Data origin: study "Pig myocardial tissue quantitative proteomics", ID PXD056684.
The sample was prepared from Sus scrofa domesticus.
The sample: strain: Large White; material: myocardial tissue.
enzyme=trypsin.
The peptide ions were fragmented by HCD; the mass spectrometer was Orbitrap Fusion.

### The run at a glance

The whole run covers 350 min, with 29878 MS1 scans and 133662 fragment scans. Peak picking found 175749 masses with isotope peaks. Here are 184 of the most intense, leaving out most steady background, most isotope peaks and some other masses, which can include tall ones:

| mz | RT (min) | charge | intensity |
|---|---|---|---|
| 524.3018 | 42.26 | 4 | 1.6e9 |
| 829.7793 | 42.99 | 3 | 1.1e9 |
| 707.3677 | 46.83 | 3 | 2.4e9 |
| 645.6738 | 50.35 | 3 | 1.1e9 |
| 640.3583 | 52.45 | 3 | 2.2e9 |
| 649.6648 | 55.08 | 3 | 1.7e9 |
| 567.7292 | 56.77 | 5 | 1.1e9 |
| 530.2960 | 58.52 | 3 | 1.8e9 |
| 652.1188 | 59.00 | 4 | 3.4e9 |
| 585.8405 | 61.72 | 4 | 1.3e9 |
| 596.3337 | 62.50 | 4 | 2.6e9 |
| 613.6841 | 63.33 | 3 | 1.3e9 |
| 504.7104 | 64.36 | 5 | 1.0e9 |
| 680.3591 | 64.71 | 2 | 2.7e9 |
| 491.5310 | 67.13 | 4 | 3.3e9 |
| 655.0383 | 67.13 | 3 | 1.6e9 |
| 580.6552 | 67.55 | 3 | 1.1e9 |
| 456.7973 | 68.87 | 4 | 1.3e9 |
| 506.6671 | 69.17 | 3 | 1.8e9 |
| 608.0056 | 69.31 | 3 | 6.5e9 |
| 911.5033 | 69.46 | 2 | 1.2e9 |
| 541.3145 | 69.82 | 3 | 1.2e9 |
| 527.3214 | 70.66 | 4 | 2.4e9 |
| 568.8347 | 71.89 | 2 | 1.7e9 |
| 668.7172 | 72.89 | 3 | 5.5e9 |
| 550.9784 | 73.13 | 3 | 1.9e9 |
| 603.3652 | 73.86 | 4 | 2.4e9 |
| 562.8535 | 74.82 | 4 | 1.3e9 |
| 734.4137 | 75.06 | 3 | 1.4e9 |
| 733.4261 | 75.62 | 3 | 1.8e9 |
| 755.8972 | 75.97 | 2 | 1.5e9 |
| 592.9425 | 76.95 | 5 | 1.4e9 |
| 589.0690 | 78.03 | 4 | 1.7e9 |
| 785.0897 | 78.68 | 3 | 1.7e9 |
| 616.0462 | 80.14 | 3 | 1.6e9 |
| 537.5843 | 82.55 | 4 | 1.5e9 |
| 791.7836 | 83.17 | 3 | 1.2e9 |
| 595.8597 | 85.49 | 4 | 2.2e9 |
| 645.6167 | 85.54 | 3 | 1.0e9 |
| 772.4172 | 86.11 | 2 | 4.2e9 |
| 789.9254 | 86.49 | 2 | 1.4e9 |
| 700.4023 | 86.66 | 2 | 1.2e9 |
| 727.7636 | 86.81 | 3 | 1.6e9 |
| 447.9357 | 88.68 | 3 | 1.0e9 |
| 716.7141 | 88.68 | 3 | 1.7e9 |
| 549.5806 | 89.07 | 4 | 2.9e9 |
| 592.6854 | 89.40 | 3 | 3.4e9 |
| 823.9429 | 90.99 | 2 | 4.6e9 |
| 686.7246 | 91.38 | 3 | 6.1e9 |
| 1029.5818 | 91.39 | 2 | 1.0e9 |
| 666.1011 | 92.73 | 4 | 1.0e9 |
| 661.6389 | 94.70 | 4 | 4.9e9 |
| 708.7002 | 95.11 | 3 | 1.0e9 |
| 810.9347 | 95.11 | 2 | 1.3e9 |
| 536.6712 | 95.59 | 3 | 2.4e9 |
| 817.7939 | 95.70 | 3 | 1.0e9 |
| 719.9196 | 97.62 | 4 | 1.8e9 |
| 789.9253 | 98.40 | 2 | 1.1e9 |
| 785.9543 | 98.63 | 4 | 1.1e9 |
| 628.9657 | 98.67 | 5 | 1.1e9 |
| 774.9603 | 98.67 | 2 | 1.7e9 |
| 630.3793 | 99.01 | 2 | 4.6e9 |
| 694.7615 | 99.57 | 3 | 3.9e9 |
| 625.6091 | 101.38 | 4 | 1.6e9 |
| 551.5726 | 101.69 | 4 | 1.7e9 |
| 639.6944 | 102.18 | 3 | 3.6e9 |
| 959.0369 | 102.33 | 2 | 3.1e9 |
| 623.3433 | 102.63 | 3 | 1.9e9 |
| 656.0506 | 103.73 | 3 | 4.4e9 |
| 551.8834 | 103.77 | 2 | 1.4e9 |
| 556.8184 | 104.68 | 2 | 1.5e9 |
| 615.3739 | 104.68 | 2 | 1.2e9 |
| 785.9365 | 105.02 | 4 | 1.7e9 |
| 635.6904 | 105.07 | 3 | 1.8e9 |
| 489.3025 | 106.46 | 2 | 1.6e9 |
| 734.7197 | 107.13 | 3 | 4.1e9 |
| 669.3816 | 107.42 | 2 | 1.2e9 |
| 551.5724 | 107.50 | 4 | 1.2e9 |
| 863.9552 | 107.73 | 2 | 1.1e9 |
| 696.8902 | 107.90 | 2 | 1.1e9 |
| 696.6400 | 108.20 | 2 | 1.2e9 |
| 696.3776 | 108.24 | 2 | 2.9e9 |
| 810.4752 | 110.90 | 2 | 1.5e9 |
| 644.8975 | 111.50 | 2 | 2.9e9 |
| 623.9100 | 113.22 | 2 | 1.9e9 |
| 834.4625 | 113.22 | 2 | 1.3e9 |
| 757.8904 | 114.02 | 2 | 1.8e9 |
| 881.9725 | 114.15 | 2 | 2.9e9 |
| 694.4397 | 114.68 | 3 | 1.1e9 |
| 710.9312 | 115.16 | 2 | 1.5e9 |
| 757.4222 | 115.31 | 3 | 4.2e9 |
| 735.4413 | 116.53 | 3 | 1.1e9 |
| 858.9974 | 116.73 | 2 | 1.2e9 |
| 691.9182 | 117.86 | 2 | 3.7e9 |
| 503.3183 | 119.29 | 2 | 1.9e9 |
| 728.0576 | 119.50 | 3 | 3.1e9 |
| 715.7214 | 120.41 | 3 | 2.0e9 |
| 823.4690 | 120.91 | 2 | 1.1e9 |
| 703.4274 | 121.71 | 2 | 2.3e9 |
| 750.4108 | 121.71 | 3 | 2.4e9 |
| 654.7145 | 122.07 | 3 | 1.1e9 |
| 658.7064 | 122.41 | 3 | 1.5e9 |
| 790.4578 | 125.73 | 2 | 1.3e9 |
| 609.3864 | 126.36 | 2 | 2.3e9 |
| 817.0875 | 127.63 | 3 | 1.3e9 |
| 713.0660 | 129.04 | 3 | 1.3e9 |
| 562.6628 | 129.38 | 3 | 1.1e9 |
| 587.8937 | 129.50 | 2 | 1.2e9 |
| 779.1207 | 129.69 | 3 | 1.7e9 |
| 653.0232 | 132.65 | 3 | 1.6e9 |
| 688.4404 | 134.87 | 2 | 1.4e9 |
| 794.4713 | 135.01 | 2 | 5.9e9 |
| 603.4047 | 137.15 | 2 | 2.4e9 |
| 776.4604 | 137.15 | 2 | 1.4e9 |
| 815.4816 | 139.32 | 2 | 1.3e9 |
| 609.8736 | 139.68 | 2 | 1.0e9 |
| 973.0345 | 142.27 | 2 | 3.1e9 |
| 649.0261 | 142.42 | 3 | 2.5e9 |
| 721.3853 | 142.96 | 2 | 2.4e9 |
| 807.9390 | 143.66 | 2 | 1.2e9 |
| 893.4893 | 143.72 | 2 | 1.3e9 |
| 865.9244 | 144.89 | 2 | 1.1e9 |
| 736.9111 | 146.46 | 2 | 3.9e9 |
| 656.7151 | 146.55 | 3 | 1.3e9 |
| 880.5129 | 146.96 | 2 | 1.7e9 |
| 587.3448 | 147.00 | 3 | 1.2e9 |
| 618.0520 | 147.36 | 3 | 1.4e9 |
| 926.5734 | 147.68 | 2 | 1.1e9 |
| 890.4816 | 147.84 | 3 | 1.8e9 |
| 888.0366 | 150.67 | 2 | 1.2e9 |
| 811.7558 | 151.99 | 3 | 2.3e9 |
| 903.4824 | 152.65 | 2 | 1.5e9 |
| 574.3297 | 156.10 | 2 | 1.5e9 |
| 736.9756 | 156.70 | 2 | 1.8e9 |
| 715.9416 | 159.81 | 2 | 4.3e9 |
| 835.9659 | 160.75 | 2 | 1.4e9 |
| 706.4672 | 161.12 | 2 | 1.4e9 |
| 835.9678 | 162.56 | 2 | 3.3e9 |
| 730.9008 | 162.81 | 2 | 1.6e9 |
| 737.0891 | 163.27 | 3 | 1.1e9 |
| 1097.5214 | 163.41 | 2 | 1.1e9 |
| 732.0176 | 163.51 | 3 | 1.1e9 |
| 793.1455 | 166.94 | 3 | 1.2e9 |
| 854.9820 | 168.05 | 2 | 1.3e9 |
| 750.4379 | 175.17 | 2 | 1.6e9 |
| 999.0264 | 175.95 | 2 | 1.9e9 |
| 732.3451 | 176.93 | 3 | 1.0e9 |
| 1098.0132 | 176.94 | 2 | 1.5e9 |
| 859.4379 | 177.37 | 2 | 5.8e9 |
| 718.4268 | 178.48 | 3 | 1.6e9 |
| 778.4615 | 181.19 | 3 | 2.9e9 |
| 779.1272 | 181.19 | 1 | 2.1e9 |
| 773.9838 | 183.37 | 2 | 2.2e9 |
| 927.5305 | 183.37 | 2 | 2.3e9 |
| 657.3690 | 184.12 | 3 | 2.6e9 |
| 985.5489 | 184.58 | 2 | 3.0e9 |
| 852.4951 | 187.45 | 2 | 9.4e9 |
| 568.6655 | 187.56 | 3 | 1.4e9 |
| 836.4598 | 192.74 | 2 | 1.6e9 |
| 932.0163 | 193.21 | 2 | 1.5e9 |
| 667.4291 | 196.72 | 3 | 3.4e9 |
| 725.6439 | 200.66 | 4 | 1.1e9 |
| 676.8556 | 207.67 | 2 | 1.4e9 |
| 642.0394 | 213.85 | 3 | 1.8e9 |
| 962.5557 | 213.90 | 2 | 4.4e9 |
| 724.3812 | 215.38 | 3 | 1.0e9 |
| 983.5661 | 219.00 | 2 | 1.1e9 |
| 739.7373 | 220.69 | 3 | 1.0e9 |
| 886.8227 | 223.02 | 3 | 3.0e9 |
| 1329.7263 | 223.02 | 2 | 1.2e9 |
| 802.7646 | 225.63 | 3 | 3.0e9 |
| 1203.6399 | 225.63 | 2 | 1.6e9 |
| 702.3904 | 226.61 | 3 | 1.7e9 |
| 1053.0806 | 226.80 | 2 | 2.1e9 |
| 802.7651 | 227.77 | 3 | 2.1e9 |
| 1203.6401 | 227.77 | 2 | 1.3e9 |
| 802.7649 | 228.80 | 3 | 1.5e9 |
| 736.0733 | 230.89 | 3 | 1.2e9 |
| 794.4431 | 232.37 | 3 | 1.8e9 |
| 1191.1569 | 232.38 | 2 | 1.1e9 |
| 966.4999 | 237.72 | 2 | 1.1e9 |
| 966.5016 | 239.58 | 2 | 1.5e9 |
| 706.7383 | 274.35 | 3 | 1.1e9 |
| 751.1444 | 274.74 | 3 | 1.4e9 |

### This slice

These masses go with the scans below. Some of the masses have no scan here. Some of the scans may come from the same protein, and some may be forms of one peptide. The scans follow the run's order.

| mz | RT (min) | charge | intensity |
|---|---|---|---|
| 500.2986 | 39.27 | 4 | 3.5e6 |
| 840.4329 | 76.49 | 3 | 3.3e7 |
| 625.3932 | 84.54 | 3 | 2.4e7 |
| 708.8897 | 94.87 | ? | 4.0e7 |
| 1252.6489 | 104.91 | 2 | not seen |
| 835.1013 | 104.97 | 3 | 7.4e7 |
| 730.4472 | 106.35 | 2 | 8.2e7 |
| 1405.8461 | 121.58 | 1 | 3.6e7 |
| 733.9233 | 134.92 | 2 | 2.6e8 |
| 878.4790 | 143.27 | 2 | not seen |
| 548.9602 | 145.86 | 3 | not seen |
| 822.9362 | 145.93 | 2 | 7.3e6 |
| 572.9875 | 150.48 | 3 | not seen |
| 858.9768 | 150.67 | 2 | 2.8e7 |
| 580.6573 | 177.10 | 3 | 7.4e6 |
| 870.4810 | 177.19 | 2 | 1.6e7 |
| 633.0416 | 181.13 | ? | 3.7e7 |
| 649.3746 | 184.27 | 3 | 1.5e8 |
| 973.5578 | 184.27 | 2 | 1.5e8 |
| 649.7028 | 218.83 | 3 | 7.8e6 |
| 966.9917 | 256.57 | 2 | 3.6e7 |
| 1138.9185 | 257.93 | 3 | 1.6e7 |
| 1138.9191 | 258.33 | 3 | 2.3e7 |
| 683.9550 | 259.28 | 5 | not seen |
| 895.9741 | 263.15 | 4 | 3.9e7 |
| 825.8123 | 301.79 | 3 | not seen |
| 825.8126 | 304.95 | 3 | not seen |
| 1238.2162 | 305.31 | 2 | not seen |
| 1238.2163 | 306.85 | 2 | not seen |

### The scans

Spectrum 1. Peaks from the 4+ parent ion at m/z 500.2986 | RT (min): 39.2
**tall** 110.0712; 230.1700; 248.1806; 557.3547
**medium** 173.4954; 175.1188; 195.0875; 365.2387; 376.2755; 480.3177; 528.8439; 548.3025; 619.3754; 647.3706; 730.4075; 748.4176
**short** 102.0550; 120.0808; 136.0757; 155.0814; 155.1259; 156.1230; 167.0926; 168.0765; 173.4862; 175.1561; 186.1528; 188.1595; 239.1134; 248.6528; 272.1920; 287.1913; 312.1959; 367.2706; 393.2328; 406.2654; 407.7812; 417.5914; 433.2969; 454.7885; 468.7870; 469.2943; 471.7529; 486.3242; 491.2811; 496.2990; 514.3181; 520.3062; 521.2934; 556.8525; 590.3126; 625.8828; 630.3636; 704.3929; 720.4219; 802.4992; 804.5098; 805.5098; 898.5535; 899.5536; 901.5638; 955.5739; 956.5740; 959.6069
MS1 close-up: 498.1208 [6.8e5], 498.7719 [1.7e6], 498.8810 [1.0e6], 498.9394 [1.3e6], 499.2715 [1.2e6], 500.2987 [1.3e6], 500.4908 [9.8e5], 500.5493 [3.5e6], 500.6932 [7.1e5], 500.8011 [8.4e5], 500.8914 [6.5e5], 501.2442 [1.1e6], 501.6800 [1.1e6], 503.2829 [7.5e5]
Candidate: [TMT6plex]-GFGGVTHGPPEK[TMT6plex]K[TMT6plex] (very strong, 99%)
Annotated peaks:
* 376.2755 = y1
* 367.2706 = y2 2+
* 480.3177 = y4 2+
* 528.8439 = y5 2+
* 557.3547 = y6 2+
* 625.8828 = y7 2+
* 417.5914 = y7 3+
* 287.1913 = b1
* 491.2811 = b3
* 548.3025 = b4
* 647.3706 = b5
* 748.4176 = b6
* 471.7529 = b8 2+
* 730.4075 = b6-H2O
* 406.2654 = a2
* 520.3062 = a4
* 619.3754 = a5
* 720.4219 = a6
* 155.0814 = GP internal
* 167.0926 = HG-CO internal
* 195.0875 = HG internal
* 239.1134 = TH internal
* 102.0550 = imm E
* 110.0712 = imm H
* 120.0808 = imm F
* 230.1700 = intact tag

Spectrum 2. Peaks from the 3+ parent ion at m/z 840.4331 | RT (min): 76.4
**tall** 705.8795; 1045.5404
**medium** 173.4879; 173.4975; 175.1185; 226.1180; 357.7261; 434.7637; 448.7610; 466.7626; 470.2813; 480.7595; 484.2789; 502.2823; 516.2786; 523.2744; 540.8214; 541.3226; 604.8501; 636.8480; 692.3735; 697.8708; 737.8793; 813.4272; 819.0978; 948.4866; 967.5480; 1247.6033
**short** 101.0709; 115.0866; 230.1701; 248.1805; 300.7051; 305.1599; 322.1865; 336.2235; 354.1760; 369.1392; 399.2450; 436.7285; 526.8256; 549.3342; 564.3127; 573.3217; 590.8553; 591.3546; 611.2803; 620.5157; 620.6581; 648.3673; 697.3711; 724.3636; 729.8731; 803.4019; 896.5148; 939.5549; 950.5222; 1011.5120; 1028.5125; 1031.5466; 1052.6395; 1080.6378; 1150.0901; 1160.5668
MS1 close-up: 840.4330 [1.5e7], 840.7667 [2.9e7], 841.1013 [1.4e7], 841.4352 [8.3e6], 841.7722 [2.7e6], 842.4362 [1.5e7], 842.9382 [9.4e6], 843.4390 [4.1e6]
Candidate: [TMT6plex]-IRENM[Oxidation]AALQSDPQQQELFR (very strong, 99%)
Annotated peaks:
* 175.1185 = y1
* 322.1865 = y2
* 564.3127 = y4
* 692.3735 = y5
* 948.4866 = y7
* 1045.5404 = y8
* 523.2744 = y8 2+
* 1160.5668 = y9
* 1247.6033 = y10
* 480.7595 = b6 2+
* 1031.5466 = b7
* 516.2786 = b7 2+
* 636.8480 = b9 2+
* 737.8793 = b11 2+
* 305.1599 = y2-NH3
* 803.4019 = y6-NH3
* 1028.5125 = y8-NH3
* 436.7285 = b5-NH3 2+
* 896.5148 = b6-CH4SO
* 967.5480 = b7-CH4SO
* 1080.6378 = b8-CH4SO
* 819.0978 = parent-CH4SO 3+
* 354.1760 = PQQ internal
* 611.2803 = PQQQE internal
* 724.3636 = PQQQEL internal
* 101.0709 = imm Q
* 230.1701 = intact tag

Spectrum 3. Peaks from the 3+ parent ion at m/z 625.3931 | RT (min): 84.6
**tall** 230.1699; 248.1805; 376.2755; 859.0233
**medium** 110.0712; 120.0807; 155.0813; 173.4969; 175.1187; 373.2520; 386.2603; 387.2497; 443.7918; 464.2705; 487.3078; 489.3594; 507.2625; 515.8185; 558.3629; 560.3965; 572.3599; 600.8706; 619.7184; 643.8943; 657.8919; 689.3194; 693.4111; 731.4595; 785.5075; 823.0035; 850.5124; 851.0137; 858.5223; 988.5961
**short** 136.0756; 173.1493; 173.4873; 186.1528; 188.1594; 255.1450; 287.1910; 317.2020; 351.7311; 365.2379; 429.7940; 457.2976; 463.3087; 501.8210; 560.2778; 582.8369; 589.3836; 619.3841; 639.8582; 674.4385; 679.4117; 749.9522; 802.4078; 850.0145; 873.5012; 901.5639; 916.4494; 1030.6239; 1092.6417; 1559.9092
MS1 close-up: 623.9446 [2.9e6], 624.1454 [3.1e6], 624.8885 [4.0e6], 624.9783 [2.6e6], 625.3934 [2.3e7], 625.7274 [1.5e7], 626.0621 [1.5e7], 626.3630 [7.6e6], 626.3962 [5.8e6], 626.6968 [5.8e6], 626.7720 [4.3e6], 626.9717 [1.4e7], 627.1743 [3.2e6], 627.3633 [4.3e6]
Candidate: [TMT6plex]-GK[TMT6plex]ELSGLGNALK[TMT6plex] (very strong, 99%)
Annotated peaks:
* 376.2755 = y1
* 489.3594 = y2
* 560.3965 = y3
* 674.4385 = y4
* 731.4595 = y5
* 901.5639 = y7
* 988.5961 = y8
* 287.1910 = b1
* 387.2497 = b3 2+
* 443.7918 = b4 2+
* 487.3078 = b5 2+
* 1030.6239 = b6
* 515.8185 = b6 2+
* 572.3599 = b7 2+
* 600.8706 = b8 2+
* 657.8919 = b9 2+
* 693.4111 = b10 2+
* 749.9522 = b11 2+
* 619.3841 = parent-H2O 3+
* 619.7184 = parent-NH3 3+
* 230.1699 = intact tag

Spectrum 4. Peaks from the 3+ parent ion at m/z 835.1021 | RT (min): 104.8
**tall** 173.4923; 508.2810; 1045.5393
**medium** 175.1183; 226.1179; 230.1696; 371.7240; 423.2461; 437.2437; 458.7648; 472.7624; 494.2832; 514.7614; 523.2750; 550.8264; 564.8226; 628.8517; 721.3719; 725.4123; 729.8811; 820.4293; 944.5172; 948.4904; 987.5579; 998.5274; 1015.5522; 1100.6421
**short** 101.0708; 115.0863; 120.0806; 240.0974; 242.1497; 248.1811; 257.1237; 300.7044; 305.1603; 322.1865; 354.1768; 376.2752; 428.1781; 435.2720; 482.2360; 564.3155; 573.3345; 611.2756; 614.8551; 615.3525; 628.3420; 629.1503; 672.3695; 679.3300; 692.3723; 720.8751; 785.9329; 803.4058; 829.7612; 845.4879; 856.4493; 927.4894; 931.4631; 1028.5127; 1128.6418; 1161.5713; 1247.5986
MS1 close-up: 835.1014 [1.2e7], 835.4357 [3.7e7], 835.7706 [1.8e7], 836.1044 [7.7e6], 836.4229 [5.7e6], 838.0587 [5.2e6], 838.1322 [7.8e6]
Compared with scan 2, the neutral mass is about 15.99 Da lighter. Recurring here: scan 2's y1, y2, y4, y5, y7, y8, y8 2+ and y10. Moved by the same mass, divided by the ion's charge: scan 2's b6 2+ to 472.7624, b7 to 1015.5522, b7 2+ to 508.2810, b9 2+ to 628.8517, b11 2+ to 729.8811.
Candidate: [TMT6plex]-IRENMAALQSDPQQQELFR (very strong, 99%)
Annotated peaks:
* 175.1183 = y1
* 322.1865 = y2
* 435.2720 = y3
* 564.3155 = y4
* 692.3723 = y5
* 820.4293 = y6
* 948.4904 = y7
* 1045.5393 = y8
* 523.2750 = y8 2+
* 1247.5986 = y10
* 371.7240 = b4 2+
* 437.2437 = b5 2+
* 944.5172 = b6
* 472.7624 = b6 2+
* 1015.5522 = b7
* 508.2810 = b7 2+
* 1128.6418 = b8
* 564.8226 = b8 2+
* 628.8517 = b9 2+
* 672.3695 = b10 2+
* 729.8811 = b11 2+
* 305.1603 = y2-NH3
* 803.4058 = y6-NH3
* 931.4631 = y7-NH3
* 1028.5127 = y8-NH3
* 514.7614 = y8-NH3 2+
* 679.3300 = y11-H2O 2+
* 725.4123 = b4-NH3
* 856.4493 = b5-NH3
* 927.4894 = b6-NH3
* 998.5274 = b7-NH3
* 720.8751 = b11-H2O 2+
* 721.3719 = b11-NH3 2+
* 987.5579 = a7
* 1100.6421 = a8
* 226.1179 = PQ internal
* 242.1497 = LQ internal
* 257.1237 = QQ internal
* 354.1768 = PQQ internal
* 428.1781 = QSDP internal
* 482.2360 = PQQQ internal
* 611.2756 = PQQQE internal
* 101.0708 = imm Q
* 120.0806 = imm F
* 230.1696 = intact tag

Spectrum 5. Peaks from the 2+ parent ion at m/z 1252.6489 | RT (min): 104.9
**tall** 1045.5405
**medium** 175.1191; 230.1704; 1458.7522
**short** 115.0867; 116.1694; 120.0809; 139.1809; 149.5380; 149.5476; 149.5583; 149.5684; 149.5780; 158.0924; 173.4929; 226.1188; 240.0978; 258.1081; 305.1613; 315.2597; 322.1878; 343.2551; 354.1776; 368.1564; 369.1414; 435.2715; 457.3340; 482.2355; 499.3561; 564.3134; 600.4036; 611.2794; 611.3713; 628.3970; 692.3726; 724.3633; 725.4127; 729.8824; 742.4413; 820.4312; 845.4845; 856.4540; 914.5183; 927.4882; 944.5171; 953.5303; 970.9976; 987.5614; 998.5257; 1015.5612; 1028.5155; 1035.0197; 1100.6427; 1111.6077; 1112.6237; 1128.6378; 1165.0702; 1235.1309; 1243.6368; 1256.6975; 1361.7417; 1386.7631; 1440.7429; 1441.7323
Candidate: [TMT6plex]-IRENMAALQSDPQQQELFR picked at isotope +1 (very strong, 99%)
Annotated peaks:
* 175.1191 = y1
* 322.1878 = y2
* 435.2715 = y3
* 564.3134 = y4
* 692.3726 = y5
* 820.4312 = y6
* 1045.5405 = y8
* 343.2551 = b1
* 499.3561 = b2
* 628.3970 = b3
* 742.4413 = b4
* 944.5171 = b6
* 1015.5612 = b7
* 1128.6378 = b8
* 1256.6975 = b9
* 1458.7522 = b11
* 729.8824 = b11 2+
* 1035.0197 = b16 2+
* 158.0924 = y1-NH3
* 305.1613 = y2-NH3
* 1028.5155 = y8-NH3
* 611.3713 = b3-NH3
* 725.4127 = b4-NH3
* 856.4540 = b5-NH3
* 927.4882 = b6-NH3
* 998.5257 = b7-NH3
* 1111.6077 = b8-NH3
* 1440.7429 = b11-H2O
* 1441.7323 = b11-NH3
* 315.2597 = a1
* 600.4036 = a3
* 987.5614 = a7
* 1100.6427 = a8
* 1243.6368 = parent-NH3 2+
* 226.1188 = PQ internal
* 240.0978 = QE-H2O internal
* 258.1081 = QE internal
* 354.1776 = PQQ internal
* 482.2355 = PQQQ internal
* 611.2794 = PQQQE internal
* 724.3633 = PQQQEL internal
* 120.0809 = imm F
* 230.1704 = intact tag

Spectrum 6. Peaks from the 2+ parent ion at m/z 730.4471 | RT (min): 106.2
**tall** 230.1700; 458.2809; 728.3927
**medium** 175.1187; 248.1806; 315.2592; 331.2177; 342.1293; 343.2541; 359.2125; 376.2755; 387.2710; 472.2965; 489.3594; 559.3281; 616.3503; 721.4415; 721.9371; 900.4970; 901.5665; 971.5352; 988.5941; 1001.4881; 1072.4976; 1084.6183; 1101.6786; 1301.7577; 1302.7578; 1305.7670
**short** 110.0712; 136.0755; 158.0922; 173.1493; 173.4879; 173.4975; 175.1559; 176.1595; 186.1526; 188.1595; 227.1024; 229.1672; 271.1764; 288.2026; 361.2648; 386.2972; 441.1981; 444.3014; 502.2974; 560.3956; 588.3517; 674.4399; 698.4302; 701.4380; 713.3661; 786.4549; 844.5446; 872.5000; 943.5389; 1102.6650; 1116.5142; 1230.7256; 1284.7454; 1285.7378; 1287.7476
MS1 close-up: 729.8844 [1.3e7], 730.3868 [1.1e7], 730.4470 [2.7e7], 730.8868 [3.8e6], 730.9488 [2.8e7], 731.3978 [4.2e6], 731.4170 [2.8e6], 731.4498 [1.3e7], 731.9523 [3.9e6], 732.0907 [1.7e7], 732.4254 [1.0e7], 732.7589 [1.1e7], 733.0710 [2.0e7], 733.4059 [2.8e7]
Against scan 3, this peptide measures about 414.28 Da lighter. Shared peaks include scan 3's y1, y2, y3, y4, y7 and y8. Shifted by that mass: that scan's b6 to 616.3503 (b4 here).
Candidate: [TMT6plex]-ELSGLGNALK[TMT6plex] (very strong, 99%)
Annotated peaks:
* 376.2755 = y1
* 489.3594 = y2
* 560.3956 = y3
* 674.4399 = y4
* 844.5446 = y6
* 901.5665 = y7
* 988.5941 = y8
* 1101.6786 = y9
* 359.2125 = b1
* 472.2965 = b2
* 559.3281 = b3
* 616.3503 = b4
* 786.4549 = b6
* 900.4970 = b7
* 971.5352 = b8
* 1084.6183 = b9
* 331.2177 = a1
* 444.3014 = a2
* 588.3517 = a4
* 872.5000 = a7
* 943.5389 = a8
* 721.4415 = parent-H2O 2+
* 721.9371 = parent-NH3 2+
* 230.1700 = intact tag

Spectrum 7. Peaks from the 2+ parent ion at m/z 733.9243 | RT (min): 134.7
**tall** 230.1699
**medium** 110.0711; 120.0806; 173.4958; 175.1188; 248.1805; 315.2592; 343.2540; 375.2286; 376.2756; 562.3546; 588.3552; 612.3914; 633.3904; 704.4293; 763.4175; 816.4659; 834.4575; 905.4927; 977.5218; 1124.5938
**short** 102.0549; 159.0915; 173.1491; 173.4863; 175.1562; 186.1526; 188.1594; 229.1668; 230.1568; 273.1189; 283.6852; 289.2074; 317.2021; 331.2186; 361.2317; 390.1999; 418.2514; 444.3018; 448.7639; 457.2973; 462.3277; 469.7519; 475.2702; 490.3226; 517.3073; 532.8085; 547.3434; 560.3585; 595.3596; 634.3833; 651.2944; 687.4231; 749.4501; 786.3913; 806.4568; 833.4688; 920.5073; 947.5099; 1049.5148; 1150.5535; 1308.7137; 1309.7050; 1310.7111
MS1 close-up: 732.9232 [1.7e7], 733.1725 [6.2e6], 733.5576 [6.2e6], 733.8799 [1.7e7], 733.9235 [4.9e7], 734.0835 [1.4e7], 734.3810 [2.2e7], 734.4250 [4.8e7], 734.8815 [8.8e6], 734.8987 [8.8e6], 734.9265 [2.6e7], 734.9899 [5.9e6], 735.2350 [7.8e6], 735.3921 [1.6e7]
Candidate: [TMT6plex]-IFGSEAAWK[TMT6plex] (very strong, 99%)
Annotated peaks:
* 376.2756 = y1
* 562.3546 = y2
* 633.3904 = y3
* 704.4293 = y4
* 833.4688 = y5
* 920.5073 = y6
* 977.5218 = y7
* 1124.5938 = y8
* 343.2540 = b1
* 490.3226 = b2
* 547.3434 = b3
* 763.4175 = b5
* 834.4575 = b6
* 905.4927 = b7
* 315.2592 = a1
* 462.3277 = a2
* 806.4568 = a6
* 102.0549 = imm E
* 120.0806 = imm F
* 159.0915 = imm W
* 230.1699 = intact tag
Probably mixed in: [TMT6plex]-STGIVEMVMDR [z=2] - y1 175.1188, b2 418.2514, b3 475.2702, b4 588.3552, y5 651.2944, b5 687.4231, b6 816.4659, b7 947.5099, y9 1049.5148, y10 1150.5535

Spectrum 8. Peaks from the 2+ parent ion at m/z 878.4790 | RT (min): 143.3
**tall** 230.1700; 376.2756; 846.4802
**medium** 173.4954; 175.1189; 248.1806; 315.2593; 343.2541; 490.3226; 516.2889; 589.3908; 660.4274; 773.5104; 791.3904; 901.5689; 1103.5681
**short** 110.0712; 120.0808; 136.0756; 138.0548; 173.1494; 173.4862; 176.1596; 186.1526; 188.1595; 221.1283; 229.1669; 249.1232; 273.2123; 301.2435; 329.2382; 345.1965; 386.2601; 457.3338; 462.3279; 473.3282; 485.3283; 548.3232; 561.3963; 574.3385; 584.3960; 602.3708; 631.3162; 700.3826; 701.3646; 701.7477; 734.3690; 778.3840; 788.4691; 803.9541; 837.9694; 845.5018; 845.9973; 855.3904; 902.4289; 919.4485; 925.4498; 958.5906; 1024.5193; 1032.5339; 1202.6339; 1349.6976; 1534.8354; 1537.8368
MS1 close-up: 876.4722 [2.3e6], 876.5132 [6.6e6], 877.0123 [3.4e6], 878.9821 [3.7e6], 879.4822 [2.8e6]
Candidate: [TMT6plex]-LFVALQGC[Carbamidomethyl]M[Oxidation]DK[TMT6plex] (very strong, 99%)
Annotated peaks:
* 376.2756 = y1
* 855.3904 = y5
* 343.2541 = b1
* 490.3226 = b2
* 589.3908 = b3
* 660.4274 = b4
* 773.5104 = b5
* 901.5689 = b6
* 958.5906 = b7
* 574.3385 = y3-CH4SO
* 734.3690 = y4-CH4SO
* 791.3904 = y5-CH4SO
* 919.4485 = y6-CH4SO
* 1032.5339 = y7-CH4SO
* 1103.5681 = y8-CH4SO
* 1202.6339 = y9-CH4SO
* 315.2593 = a1
* 462.3279 = a2
* 561.3963 = a3
* 846.4802 = parent-CH4SO 2+
* 120.0808 = imm F
* 230.1700 = intact tag

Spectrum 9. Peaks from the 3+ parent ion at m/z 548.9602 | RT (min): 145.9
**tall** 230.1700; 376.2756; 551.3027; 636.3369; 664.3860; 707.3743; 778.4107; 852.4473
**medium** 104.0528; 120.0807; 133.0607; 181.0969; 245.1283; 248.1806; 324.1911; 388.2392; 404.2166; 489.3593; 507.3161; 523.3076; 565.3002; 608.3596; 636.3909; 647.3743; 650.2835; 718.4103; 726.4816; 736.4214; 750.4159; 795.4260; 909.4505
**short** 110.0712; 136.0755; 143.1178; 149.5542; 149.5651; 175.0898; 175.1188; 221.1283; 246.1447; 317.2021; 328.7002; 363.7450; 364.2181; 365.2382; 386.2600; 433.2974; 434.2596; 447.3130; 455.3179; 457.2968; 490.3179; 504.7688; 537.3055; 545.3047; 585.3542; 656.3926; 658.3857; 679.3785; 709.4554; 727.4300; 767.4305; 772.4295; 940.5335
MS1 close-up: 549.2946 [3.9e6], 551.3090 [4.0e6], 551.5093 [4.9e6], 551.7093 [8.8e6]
Candidate: [TMT6plex]-FGMAAAMAGTMK[TMT6plex] (very strong, 99%)
Annotated peaks:
* 376.2756 = y1
* 507.3161 = y2
* 608.3596 = y3
* 736.4214 = y5
* 434.2596 = b2
* 565.3002 = b3
* 636.3369 = b4
* 707.3743 = b5
* 778.4107 = b6
* 909.4505 = b7
* 647.3743 = y4-H2O
* 324.1911 = y4-H2O 2+
* 718.4103 = y5-H2O
* 537.3055 = a3
* 679.3785 = a5
* 750.4159 = a6
* 104.0528 = imm M
* 120.0807 = imm F
* 230.1700 = intact tag

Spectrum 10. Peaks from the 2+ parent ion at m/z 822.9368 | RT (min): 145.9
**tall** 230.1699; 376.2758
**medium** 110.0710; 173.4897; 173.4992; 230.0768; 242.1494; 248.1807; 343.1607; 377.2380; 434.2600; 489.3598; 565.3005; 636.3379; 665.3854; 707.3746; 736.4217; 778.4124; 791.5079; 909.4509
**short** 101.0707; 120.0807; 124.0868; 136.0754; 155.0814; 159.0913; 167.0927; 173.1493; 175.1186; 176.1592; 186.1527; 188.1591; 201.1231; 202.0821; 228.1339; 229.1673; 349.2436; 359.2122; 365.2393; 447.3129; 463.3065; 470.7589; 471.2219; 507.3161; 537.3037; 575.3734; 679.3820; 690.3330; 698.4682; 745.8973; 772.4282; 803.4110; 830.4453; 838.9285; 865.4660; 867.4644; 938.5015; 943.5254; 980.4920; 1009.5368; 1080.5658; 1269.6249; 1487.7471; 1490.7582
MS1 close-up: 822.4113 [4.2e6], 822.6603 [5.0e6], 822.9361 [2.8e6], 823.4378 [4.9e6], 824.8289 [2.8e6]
Same neutral mass as scan 9, at another charge and at about the same time. Shared peaks include that scan's b3, b4, b5, b6, b7, y1, y2 and y5.
Candidate: [TMT6plex]-FGMAAAMAGTMK[TMT6plex] (very strong, 99%)
Annotated peaks:
* 376.2758 = y1
* 507.3161 = y2
* 665.3854 = y4
* 736.4217 = y5
* 867.4644 = y6
* 938.5015 = y7
* 1009.5368 = y8
* 1080.5658 = y9
* 377.2380 = b1
* 434.2600 = b2
* 565.3005 = b3
* 636.3379 = b4
* 707.3746 = b5
* 778.4124 = b6
* 909.4509 = b7
* 980.4920 = b8
* 349.2436 = a1
* 537.3037 = a3
* 679.3820 = a5
* 120.0807 = imm F
* 230.1699 = intact tag

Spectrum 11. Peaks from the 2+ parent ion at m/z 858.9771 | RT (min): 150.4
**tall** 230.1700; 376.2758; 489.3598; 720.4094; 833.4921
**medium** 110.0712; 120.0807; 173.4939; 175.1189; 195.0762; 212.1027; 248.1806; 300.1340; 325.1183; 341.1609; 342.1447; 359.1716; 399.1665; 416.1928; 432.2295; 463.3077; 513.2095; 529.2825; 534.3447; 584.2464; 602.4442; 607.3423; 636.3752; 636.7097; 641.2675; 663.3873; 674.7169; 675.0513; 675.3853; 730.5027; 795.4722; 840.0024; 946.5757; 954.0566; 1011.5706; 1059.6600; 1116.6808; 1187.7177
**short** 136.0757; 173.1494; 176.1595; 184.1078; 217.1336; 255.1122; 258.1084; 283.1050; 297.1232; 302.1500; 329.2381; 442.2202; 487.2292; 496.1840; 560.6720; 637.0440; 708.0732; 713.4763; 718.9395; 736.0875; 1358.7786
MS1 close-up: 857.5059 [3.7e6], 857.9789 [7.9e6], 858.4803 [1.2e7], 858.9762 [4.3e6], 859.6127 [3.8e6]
Candidate: NPFGNAGLLLGEASK[TMT6plex] (very strong, 99%)
Annotated peaks:
* 376.2758 = y1
* 463.3077 = y2
* 534.3447 = y3
* 663.3873 = y4
* 720.4094 = y5
* 833.4921 = y6
* 946.5757 = y7
* 1059.6600 = y8
* 1116.6808 = y9
* 1187.7177 = y10
* 1358.7786 = y12
* 212.1027 = b2
* 359.1716 = b3
* 416.1928 = b4
* 195.0762 = b2-NH3
* 341.1609 = b3-H2O
* 342.1447 = b3-NH3
* 399.1665 = b4-NH3
* 513.2095 = b5-NH3
* 584.2464 = b6-NH3
* 641.2675 = b7-NH3
* 184.1078 = a2
* 258.1084 = GEA internal
* 302.1500 = PFG internal
* 487.2292 = PFGNA internal
* 120.0807 = imm F
* 230.1700 = intact tag

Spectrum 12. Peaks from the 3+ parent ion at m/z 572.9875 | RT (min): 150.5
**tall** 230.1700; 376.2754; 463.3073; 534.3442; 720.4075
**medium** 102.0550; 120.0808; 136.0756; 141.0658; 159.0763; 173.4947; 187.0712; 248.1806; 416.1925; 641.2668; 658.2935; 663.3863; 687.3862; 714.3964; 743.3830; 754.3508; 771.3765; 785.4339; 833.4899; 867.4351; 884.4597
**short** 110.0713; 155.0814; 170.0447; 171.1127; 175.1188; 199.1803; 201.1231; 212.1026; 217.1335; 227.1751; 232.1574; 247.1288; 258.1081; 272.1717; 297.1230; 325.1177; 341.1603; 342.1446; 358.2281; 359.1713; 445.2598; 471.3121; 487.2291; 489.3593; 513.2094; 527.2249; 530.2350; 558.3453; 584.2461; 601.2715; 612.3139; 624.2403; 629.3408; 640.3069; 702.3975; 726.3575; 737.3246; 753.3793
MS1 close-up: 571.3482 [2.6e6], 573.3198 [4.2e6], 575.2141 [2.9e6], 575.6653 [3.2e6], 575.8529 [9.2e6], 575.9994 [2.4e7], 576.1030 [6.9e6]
The same neutral mass as scan 11, in a different charge state and at about the same time. Shared peaks include scan 11's b3, b4, y1, y2, y3, y4, y5 and y6.
Candidate: NPFGNAGLLLGEASK[TMT6plex] (very strong, 99%)
Annotated peaks:
* 376.2754 = y1
* 463.3073 = y2
* 232.1574 = y2 2+
* 534.3442 = y3
* 663.3863 = y4
* 720.4075 = y5
* 833.4899 = y6
* 212.1026 = b2
* 359.1713 = b3
* 416.1925 = b4
* 530.2350 = b5
* 601.2715 = b6
* 658.2935 = b7
* 771.3765 = b8
* 884.4597 = b9
* 702.3975 = y5-H2O
* 341.1603 = b3-H2O
* 342.1446 = b3-NH3
* 513.2094 = b5-NH3
* 584.2461 = b6-NH3
* 641.2668 = b7-NH3
* 754.3508 = b8-NH3
* 867.4351 = b9-NH3
* 743.3830 = a8
* 141.0658 = AS-H2O internal
* 159.0763 = AS internal
* 171.1127 = GL internal
* 187.0712 = GE internal
* 199.1803 = LL-CO internal
* 227.1751 = LL internal
* 258.1081 = GEA internal
* 487.2291 = PFGNA internal
* 102.0550 = imm E
* 120.0808 = imm F
* 230.1700 = intact tag

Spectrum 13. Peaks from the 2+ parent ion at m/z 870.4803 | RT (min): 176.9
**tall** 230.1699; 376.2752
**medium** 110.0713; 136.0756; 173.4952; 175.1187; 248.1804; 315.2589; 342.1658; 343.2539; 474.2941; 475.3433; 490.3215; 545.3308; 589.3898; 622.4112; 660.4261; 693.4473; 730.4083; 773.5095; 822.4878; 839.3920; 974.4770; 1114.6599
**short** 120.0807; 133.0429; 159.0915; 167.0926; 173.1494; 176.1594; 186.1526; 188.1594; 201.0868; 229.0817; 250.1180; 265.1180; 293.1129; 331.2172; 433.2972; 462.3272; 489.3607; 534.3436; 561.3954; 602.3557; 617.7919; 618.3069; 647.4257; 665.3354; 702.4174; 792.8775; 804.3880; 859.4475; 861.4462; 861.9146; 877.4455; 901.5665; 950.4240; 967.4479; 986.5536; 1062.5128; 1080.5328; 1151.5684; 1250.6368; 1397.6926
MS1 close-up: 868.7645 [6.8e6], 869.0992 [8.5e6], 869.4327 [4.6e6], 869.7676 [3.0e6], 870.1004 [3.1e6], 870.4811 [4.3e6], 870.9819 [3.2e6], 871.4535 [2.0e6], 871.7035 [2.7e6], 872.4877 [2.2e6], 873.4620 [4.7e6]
Against scan 8, the neutral mass is about 16.00 Da lighter. Shared peaks include scan 8's b1, b2, b3, b4, b5, b6 and y1. Moved by the same mass: that scan's y5 to 839.3920.
Candidate: [TMT6plex]-LFVALQGC[Carbamidomethyl]MDK[TMT6plex] (very strong, 99%)
Annotated peaks:
* 376.2752 = y1
* 839.3920 = y5
* 967.4479 = y6
* 1080.5328 = y7
* 1151.5684 = y8
* 1250.6368 = y9
* 1397.6926 = y10
* 343.2539 = b1
* 490.3215 = b2
* 589.3898 = b3
* 660.4261 = b4
* 773.5095 = b5
* 901.5665 = b6
* 950.4240 = y6-NH3
* 1062.5128 = y7-H2O
* 315.2589 = a1
* 462.3272 = a2
* 561.3954 = a3
* 120.0807 = imm F
* 133.0429 = imm C(cam)
* 230.1699 = intact tag

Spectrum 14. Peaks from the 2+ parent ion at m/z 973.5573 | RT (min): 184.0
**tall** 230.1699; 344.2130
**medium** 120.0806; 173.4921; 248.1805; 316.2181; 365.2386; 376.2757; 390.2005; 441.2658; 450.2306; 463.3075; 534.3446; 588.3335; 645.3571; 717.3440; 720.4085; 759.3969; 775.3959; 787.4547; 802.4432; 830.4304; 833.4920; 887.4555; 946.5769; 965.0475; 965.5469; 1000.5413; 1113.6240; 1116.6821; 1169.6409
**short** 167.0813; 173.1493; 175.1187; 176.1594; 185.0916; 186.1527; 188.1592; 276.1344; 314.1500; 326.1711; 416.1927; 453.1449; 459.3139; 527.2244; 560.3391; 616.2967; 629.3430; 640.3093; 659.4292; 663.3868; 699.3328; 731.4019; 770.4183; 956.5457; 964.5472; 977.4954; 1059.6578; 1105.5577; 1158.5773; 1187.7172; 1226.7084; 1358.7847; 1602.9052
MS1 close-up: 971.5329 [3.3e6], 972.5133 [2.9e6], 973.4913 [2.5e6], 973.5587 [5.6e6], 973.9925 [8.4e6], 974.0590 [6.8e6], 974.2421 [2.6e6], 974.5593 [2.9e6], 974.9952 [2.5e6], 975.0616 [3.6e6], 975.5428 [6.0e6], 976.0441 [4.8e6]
Against scan 12, this peptide measures about 229.16 Da heavier. The peaks in common include that scan's y1, y2, y3, y4, y5 and y6. Moved by the same mass: that scan's b2 to 441.2658, b3 to 588.3335, b4 to 645.3571, b5 to 759.3969, b6 to 830.4304.
Candidate: [TMT6plex]-NPFGNAGLLLGEASK[TMT6plex] (very strong, 99%)
Annotated peaks:
* 376.2757 = y1
* 463.3075 = y2
* 534.3446 = y3
* 663.3868 = y4
* 720.4085 = y5
* 833.4920 = y6
* 946.5769 = y7
* 1059.6578 = y8
* 1116.6821 = y9
* 1187.7172 = y10
* 1358.7847 = y12
* 1602.9052 = y14
* 344.2130 = b1
* 441.2658 = b2
* 588.3335 = b3
* 645.3571 = b4
* 759.3969 = b5
* 830.4304 = b6
* 887.4555 = b7
* 1000.5413 = b8
* 1113.6240 = b9
* 1226.7084 = b10
* 316.2181 = a1
* 560.3391 = a3
* 731.4019 = a5
* 802.4432 = a6
* 964.5472 = parent-H2O 2+
* 965.0475 = parent-NH3 2+
* 416.1927 = PFGN internal
* 120.0806 = imm F
* 230.1699 = intact tag
* 965.5469 = parent-NH3 2+ 13C

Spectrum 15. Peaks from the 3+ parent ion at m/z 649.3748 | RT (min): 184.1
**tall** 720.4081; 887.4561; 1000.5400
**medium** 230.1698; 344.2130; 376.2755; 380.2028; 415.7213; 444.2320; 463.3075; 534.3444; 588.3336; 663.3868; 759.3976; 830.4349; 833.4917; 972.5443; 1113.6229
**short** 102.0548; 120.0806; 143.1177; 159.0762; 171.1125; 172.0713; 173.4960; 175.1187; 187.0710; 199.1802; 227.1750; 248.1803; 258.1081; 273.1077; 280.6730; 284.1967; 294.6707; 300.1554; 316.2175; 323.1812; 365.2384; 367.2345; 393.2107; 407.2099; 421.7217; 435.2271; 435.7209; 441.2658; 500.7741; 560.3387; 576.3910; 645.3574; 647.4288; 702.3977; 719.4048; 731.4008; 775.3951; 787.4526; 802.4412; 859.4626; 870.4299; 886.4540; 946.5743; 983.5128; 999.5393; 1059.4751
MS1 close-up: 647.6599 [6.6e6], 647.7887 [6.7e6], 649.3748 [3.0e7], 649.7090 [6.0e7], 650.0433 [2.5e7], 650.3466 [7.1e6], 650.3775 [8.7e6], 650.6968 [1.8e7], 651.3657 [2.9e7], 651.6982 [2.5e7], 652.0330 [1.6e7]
Same neutral mass as scan 14, in a different charge state and at about the same time. The peaks in common include that scan's b9, y1, y2, y3, y4, y5, y6 and y7.
Candidate: [TMT6plex]-NPFGNAGLLLGEASK[TMT6plex] (very strong, 99%)
Annotated peaks:
* 376.2755 = y1
* 463.3075 = y2
* 534.3444 = y3
* 663.3868 = y4
* 720.4081 = y5
* 833.4917 = y6
* 946.5743 = y7
* 344.2130 = b1
* 441.2658 = b2
* 588.3336 = b3
* 645.3574 = b4
* 759.3976 = b5
* 830.4349 = b6
* 887.4561 = b7
* 1000.5400 = b8
* 1113.6229 = b9
* 702.3977 = y5-H2O
* 870.4299 = b7-NH3
* 983.5128 = b8-NH3
* 316.2175 = a1
* 560.3387 = a3
* 731.4008 = a5
* 802.4412 = a6
* 859.4626 = a7
* 972.5443 = a8
* 143.1177 = GL-CO internal
* 159.0762 = AS internal
* 171.1125 = GL internal
* 172.0713 = GN internal
* 187.0710 = GE internal
* 199.1802 = LL-CO internal
* 227.1750 = LL internal
* 258.1081 = GEA internal
* 284.1967 = GLL internal
* 300.1554 = LGE internal
* 102.0548 = imm E
* 120.0806 = imm F
* 230.1698 = intact tag

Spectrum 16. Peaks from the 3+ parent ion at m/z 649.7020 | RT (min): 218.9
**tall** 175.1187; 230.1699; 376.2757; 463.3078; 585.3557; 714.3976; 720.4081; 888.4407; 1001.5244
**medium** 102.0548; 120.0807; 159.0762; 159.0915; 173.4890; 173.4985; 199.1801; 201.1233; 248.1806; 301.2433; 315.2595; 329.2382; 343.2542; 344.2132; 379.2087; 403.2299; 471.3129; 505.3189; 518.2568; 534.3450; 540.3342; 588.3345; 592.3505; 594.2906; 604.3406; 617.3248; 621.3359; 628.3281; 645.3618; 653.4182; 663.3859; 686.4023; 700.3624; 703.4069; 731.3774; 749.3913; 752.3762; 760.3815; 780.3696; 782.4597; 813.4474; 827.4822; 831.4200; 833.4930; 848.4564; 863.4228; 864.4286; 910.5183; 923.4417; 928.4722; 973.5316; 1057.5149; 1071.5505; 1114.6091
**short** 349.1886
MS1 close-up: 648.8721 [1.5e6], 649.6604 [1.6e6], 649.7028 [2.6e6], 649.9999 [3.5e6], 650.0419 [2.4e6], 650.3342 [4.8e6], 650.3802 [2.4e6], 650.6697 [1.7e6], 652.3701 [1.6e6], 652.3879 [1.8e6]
Compared with scan 15, the neutral mass is about 0.98 Da heavier. Shared peaks include scan 15's b3, b4, y1, y2, y3, y4, y5 and y6. Moved by the same mass: scan 15's b5 to 760.3815, b6 to 831.4200, b7 to 888.4407, b8 to 1001.5244, b9 to 1114.6091.
Candidate: [TMT6plex]-NPFGN[Deamidated]AGLLLGEASK[TMT6plex] (very strong, 99%)
Annotated peaks:
* 376.2757 = y1
* 463.3078 = y2
* 534.3450 = y3
* 663.3859 = y4
* 720.4081 = y5
* 833.4930 = y6
* 344.2132 = b1
* 588.3345 = b3
* 645.3618 = b4
* 760.3815 = b5
* 831.4200 = b6
* 888.4407 = b7
* 1001.5244 = b8
* 1114.6091 = b9
* 585.3557 = y10-H2O 2+
* 628.3281 = b4-NH3
* 973.5316 = a8
* 102.0548 = imm E
* 120.0807 = imm F
* 230.1699 = intact tag

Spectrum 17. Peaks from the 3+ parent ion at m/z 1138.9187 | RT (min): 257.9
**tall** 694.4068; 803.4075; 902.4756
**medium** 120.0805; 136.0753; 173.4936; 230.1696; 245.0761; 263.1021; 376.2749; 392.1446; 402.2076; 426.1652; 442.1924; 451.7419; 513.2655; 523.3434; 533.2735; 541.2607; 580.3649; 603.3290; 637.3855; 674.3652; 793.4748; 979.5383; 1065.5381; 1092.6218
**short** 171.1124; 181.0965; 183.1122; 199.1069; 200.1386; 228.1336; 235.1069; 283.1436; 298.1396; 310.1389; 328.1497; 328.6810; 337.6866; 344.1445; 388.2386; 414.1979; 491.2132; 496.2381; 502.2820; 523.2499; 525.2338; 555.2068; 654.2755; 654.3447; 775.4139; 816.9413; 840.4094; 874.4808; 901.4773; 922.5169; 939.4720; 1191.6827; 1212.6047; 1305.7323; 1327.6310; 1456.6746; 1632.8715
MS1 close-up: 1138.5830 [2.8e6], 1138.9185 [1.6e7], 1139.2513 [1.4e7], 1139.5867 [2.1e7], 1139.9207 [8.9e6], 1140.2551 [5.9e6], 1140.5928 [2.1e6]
Candidate: [TMT6plex]-ASNTAEVYFDEVQVPTENVLGEVGGGFK[TMT6plex] (very strong, 99%)
Annotated peaks:
* 376.2749 = y1
* 523.3434 = y2
* 580.3649 = y3
* 637.3855 = y4
* 694.4068 = y5
* 793.4748 = y6
* 922.5169 = y7
* 979.5383 = y8
* 1092.6218 = y9
* 1191.6827 = y10
* 1305.7323 = y11
* 1632.8715 = y14
* 816.9413 = y14 2+
* 388.2386 = b2
* 502.2820 = b3
* 603.3290 = b4
* 674.3652 = b5
* 803.4075 = b6
* 902.4756 = b7
* 1065.5381 = b8
* 1212.6047 = b9
* 1327.6310 = b10
* 1456.6746 = b11
* 775.4139 = a6
* 874.4808 = a7
* 171.1124 = LG internal
* 181.0965 = PT-H2O internal
* 199.1069 = PT internal
* 200.1386 = VQ-CO internal
* 228.1336 = VQ internal
* 235.1069 = FD-CO internal
* 245.0761 = DE internal
* 263.1021 = FD internal
* 310.1389 = PTE-H2O internal
* 328.1497 = PTE internal
* 344.1445 = DEV internal
* 392.1446 = FDE internal
* 426.1652 = YFD internal
* 442.1924 = PTEN internal
* 491.2132 = FDEV internal
* 525.2338 = VYFD internal
* 541.2607 = PTENV internal
* 555.2068 = YFDE internal
* 654.3447 = PTENVL internal
* 120.0805 = imm F
* 136.0753 = imm Y
* 230.1696 = intact tag

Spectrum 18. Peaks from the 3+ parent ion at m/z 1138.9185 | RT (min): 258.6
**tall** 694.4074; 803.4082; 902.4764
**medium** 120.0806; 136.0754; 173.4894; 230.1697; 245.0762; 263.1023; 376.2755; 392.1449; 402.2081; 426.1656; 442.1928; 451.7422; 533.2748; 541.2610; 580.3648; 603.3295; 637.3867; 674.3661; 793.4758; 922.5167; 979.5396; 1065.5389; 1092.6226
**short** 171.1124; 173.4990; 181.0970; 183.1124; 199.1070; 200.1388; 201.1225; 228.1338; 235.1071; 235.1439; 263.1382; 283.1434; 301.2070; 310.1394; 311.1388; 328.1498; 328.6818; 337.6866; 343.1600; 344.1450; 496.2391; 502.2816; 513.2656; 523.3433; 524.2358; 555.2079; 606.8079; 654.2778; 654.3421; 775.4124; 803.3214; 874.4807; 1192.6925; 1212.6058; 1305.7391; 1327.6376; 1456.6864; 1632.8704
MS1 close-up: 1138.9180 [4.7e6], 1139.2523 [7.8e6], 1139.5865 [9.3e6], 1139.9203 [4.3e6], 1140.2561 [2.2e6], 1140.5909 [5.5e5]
Same precursor as scan 17. Recurring here: that scan's y4, y5, y6, y7, y8, y9, y11 and y14.
Candidate: [TMT6plex]-ASNTAEVYFDEVQVPTENVLGEVGGGFK[TMT6plex] (very strong, 99%)
Annotated peaks:
* 376.2755 = y1
* 523.3433 = y2
* 580.3648 = y3
* 637.3867 = y4
* 694.4074 = y5
* 793.4758 = y6
* 922.5167 = y7
* 979.5396 = y8
* 1092.6226 = y9
* 1305.7391 = y11
* 1632.8704 = y14
* 301.2070 = b1
* 502.2816 = b3
* 603.3295 = b4
* 674.3661 = b5
* 803.4082 = b6
* 902.4764 = b7
* 1065.5389 = b8
* 1212.6058 = b9
* 1327.6376 = b10
* 1456.6864 = b11
* 775.4124 = a6
* 874.4807 = a7
* 171.1124 = LG internal
* 181.0970 = PT-H2O internal
* 199.1070 = PT internal
* 200.1388 = VQ-CO internal
* 228.1338 = VQ internal
* 235.1071 = FD-CO internal
* 235.1439 = VY-CO internal
* 245.0762 = DE internal
* 263.1023 = FD internal
* 263.1382 = VY internal
* 283.1434 = YF-CO internal
* 310.1394 = PTE-H2O internal
* 311.1388 = YF internal
* 328.1498 = PTE internal
* 343.1600 = ENV internal
* 344.1450 = DEV internal
* 392.1449 = FDE internal
* 426.1656 = YFD internal
* 442.1928 = PTEN internal
* 541.2610 = PTENV internal
* 555.2079 = YFDE internal
* 654.3421 = PTENVL internal
* 120.0806 = imm F
* 136.0754 = imm Y
* 230.1697 = intact tag

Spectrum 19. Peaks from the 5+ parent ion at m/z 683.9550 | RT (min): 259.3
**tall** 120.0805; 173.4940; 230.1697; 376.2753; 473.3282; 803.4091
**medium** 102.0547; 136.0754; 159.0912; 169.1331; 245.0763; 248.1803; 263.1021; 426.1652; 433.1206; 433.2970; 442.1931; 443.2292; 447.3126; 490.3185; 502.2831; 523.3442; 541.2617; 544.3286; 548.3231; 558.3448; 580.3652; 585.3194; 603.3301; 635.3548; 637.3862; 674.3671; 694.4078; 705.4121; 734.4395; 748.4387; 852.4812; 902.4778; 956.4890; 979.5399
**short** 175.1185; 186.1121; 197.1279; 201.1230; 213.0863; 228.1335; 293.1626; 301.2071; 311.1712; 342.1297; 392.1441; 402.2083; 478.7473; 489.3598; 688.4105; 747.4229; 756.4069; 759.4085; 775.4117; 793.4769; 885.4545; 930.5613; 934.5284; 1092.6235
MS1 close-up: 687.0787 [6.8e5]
Candidate: [TMT6plex]-ASNTAEVYFDEVQVPTENVLGEVGGGFK[TMT6plex] picked at isotope +1 (very strong, 98%)
Annotated peaks:
* 376.2753 = y1
* 523.3442 = y2
* 580.3652 = y3
* 637.3862 = y4
* 694.4078 = y5
* 793.4769 = y6
* 979.5399 = y8
* 1092.6235 = y9
* 301.2071 = b1
* 502.2831 = b3
* 603.3301 = b4
* 674.3671 = b5
* 803.4091 = b6
* 902.4778 = b7
* 759.4085 = y13-H2O 2+
* 585.3194 = b4-H2O
* 885.4545 = b7-NH3
* 775.4117 = a6
* 169.1331 = VP-CO internal
* 197.1279 = VP internal
* 228.1335 = VQ internal
* 245.0763 = DE internal
* 263.1021 = FD internal
* 392.1441 = FDE internal
* 426.1652 = YFD internal
* 442.1931 = PTEN internal
* 541.2617 = PTENV internal
* 102.0547 = imm E
* 120.0805 = imm F
* 136.0754 = imm Y
* 230.1697 = intact tag

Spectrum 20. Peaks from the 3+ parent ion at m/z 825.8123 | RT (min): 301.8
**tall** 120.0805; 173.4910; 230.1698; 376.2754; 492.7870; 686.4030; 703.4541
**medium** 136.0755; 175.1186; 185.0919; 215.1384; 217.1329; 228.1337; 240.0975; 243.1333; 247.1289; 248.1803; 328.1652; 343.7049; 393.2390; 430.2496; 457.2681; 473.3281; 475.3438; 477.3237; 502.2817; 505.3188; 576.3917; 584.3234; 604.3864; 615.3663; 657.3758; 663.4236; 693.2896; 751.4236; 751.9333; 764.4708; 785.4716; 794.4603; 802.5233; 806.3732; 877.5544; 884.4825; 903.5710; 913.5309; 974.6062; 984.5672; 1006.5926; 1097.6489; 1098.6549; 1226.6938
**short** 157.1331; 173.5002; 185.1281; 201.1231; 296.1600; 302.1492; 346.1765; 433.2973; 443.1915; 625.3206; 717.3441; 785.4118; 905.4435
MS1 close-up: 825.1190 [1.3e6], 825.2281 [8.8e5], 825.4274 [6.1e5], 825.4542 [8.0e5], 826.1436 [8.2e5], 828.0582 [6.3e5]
Candidate: [TMT6plex]-SGQLAVQALEQFATVVEVK[TMT6plex] (very strong, 99%)
Annotated peaks:
* 376.2754 = y1
* 475.3438 = y2
* 604.3864 = y3
* 703.4541 = y4
* 802.5233 = y5
* 903.5710 = y6
* 974.6062 = y7
* 502.2817 = b3
* 615.3663 = b4
* 686.4030 = b5
* 785.4716 = b6
* 913.5309 = b7
* 984.5672 = b8
* 1097.6489 = b9
* 1226.6938 = b10
* 120.0805 = imm F
* 230.1698 = intact tag
* 1098.6549 = b9 13C

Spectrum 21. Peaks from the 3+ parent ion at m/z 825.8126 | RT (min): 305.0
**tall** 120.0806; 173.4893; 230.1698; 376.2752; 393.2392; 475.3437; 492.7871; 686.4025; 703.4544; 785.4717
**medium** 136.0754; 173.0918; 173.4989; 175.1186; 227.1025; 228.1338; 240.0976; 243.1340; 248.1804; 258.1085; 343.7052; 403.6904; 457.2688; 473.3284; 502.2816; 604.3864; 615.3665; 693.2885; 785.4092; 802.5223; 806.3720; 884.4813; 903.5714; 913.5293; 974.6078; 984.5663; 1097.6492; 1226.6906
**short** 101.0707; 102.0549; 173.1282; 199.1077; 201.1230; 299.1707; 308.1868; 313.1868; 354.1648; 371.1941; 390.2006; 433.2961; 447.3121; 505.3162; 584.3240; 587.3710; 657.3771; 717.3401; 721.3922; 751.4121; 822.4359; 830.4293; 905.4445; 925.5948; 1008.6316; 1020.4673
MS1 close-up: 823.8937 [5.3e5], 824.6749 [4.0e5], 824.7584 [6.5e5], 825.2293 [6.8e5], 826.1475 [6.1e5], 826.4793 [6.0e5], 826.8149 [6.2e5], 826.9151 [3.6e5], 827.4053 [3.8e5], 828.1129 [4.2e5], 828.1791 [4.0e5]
Same precursor as scan 20, but 3 min later. Recurring here: that scan's b10, y1, y2, y3, y4, y5, y6 and y7.
Candidate: [TMT6plex]-SGQLAVQALEQFATVVEVK[TMT6plex] (very strong, 99%)
Annotated peaks:
* 376.2752 = y1
* 475.3437 = y2
* 604.3864 = y3
* 703.4544 = y4
* 802.5223 = y5
* 903.5714 = y6
* 974.6078 = y7
* 502.2816 = b3
* 615.3665 = b4
* 686.4025 = b5
* 785.4717 = b6
* 913.5293 = b7
* 984.5663 = b8
* 1097.6492 = b9
* 1226.6906 = b10
* 587.3710 = a4
* 173.0918 = AT internal
* 173.1282 = TV-CO internal
* 201.1230 = TV internal
* 228.1338 = VQ internal
* 240.0976 = EQ-H2O internal
* 243.1340 = LE internal
* 258.1085 = EQ internal
* 299.1707 = GQL internal
* 313.1868 = QLA internal
* 371.1941 = LEQ internal
* 101.0707 = imm Q
* 102.0549 = imm E
* 120.0806 = imm F
* 230.1698 = intact tag

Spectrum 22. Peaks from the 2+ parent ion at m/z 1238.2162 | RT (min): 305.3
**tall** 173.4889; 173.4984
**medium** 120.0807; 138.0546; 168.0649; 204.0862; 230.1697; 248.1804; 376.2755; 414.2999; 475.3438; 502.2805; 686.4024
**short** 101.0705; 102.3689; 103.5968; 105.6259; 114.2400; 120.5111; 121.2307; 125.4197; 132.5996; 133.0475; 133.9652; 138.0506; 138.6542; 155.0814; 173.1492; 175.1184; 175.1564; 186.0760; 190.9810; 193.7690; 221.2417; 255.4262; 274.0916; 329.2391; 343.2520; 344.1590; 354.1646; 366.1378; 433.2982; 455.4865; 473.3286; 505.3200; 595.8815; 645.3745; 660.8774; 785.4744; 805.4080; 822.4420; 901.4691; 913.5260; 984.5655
The same neutral mass as scan 21, at another charge and at about the same time. The peaks in common include that scan's b3, b5, b6, b7, b8, y1 and y2.
Candidate: [TMT6plex]-SGQLAVQALEQFATVVEVK[TMT6plex] (strong, 90%)
Annotated peaks:
* 376.2755 = y1
* 475.3438 = y2
* 502.2805 = b3
* 686.4024 = b5
* 785.4744 = b6
* 913.5260 = b7
* 984.5655 = b8
* 101.0705 = imm Q
* 120.0807 = imm F
* 230.1697 = intact tag

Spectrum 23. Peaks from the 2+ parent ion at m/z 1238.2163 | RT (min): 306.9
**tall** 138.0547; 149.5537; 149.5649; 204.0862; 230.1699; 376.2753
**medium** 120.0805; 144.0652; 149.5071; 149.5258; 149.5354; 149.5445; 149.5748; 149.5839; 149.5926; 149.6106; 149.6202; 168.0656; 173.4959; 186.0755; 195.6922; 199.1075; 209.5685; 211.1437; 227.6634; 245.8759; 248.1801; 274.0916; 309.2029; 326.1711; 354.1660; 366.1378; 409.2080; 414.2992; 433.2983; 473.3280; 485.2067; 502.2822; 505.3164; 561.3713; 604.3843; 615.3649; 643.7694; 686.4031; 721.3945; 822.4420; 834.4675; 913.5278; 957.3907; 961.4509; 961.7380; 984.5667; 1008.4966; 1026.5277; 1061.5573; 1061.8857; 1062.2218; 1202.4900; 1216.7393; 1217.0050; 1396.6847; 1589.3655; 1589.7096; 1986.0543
Same precursor as scan 22, but 2 min later. Shared peaks include scan 22's b3, b5, b7, b8 and y1.
Candidate: [TMT6plex]-SGQLAVQALEQFATVVEVK[TMT6plex] (strong, 90%)
Annotated peaks:
* 376.2753 = y1
* 604.3843 = y3
* 502.2822 = b3
* 615.3649 = b4
* 686.4031 = b5
* 913.5278 = b7
* 984.5667 = b8
* 120.0805 = imm F
* 230.1699 = intact tag

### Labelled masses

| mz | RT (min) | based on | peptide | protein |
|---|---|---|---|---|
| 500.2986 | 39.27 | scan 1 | [TMT6plex]-GFGGVTHGPPEK[TMT6plex]K[TMT6plex] | ACADVL |
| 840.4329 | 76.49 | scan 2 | [TMT6plex]-IRENM[Oxidation]AALQSDPQQQELFR | ACADVL |
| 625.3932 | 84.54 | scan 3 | [TMT6plex]-GK[TMT6plex]ELSGLGNALK[TMT6plex] | ACADVL |
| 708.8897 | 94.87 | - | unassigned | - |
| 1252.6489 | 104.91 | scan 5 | [TMT6plex]-IRENMAALQSDPQQQELFR picked at isotope +1 | ACADVL |
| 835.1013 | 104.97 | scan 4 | [TMT6plex]-IRENMAALQSDPQQQELFR | ACADVL |
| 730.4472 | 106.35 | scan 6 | [TMT6plex]-ELSGLGNALK[TMT6plex] | ACADVL |
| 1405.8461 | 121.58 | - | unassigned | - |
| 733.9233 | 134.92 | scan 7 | [TMT6plex]-IFGSEAAWK[TMT6plex] | ACADVL |
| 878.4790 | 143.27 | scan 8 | [TMT6plex]-LFVALQGC[Carbamidomethyl]M[Oxidation]DK[TMT6plex] | ACADVL |
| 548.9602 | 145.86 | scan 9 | [TMT6plex]-FGMAAAMAGTMK[TMT6plex] | ACADVL |
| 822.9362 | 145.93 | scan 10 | [TMT6plex]-FGMAAAMAGTMK[TMT6plex] | ACADVL |
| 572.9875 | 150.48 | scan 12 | NPFGNAGLLLGEASK[TMT6plex] | ACADVL |
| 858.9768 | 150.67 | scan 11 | NPFGNAGLLLGEASK[TMT6plex] | ACADVL |
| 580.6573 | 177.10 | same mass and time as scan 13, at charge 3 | [TMT6plex]-LFVALQGC[Carbamidomethyl]MDK[TMT6plex] | ACADVL |
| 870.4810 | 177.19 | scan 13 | [TMT6plex]-LFVALQGC[Carbamidomethyl]MDK[TMT6plex] | ACADVL |
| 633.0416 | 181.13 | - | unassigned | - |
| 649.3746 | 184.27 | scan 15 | [TMT6plex]-NPFGNAGLLLGEASK[TMT6plex] | ACADVL |
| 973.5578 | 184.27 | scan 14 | [TMT6plex]-NPFGNAGLLLGEASK[TMT6plex] | ACADVL |
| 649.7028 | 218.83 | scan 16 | [TMT6plex]-NPFGN[Deamidated]AGLLLGEASK[TMT6plex] | ACADVL |
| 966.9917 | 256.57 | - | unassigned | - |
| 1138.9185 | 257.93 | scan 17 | [TMT6plex]-ASNTAEVYFDEVQVPTENVLGEVGGGFK[TMT6plex] | ACADVL |
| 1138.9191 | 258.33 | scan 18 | [TMT6plex]-ASNTAEVYFDEVQVPTENVLGEVGGGFK[TMT6plex] | ACADVL |
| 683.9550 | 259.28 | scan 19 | [TMT6plex]-ASNTAEVYFDEVQVPTENVLGEVGGGFK[TMT6plex] picked at isotope +1 | ACADVL |
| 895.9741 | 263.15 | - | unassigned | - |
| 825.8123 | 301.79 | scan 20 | [TMT6plex]-SGQLAVQALEQFATVVEVK[TMT6plex] | ACADVL |
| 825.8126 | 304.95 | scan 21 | [TMT6plex]-SGQLAVQALEQFATVVEVK[TMT6plex] | ACADVL |
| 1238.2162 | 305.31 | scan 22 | [TMT6plex]-SGQLAVQALEQFATVVEVK[TMT6plex] | ACADVL |
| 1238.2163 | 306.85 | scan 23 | [TMT6plex]-SGQLAVQALEQFATVVEVK[TMT6plex] | ACADVL |

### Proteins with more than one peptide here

- Scans 1, 2, 3, 4, 5, 6, 7, 8, 9, 10, 11, 12, 13, 14, 15, 16, 17, 18, 19, 20, 21, 22 and 23: 10 peptides of Very long-chain specific acyl-CoA dehydrogenase, mitochondrial (ACADVL, A0A0B8RTA8). These scans cover residues 284-296, 301-328, 339-350, 417-425, 467-504, 529-547 and 611-629 of its 652 residues.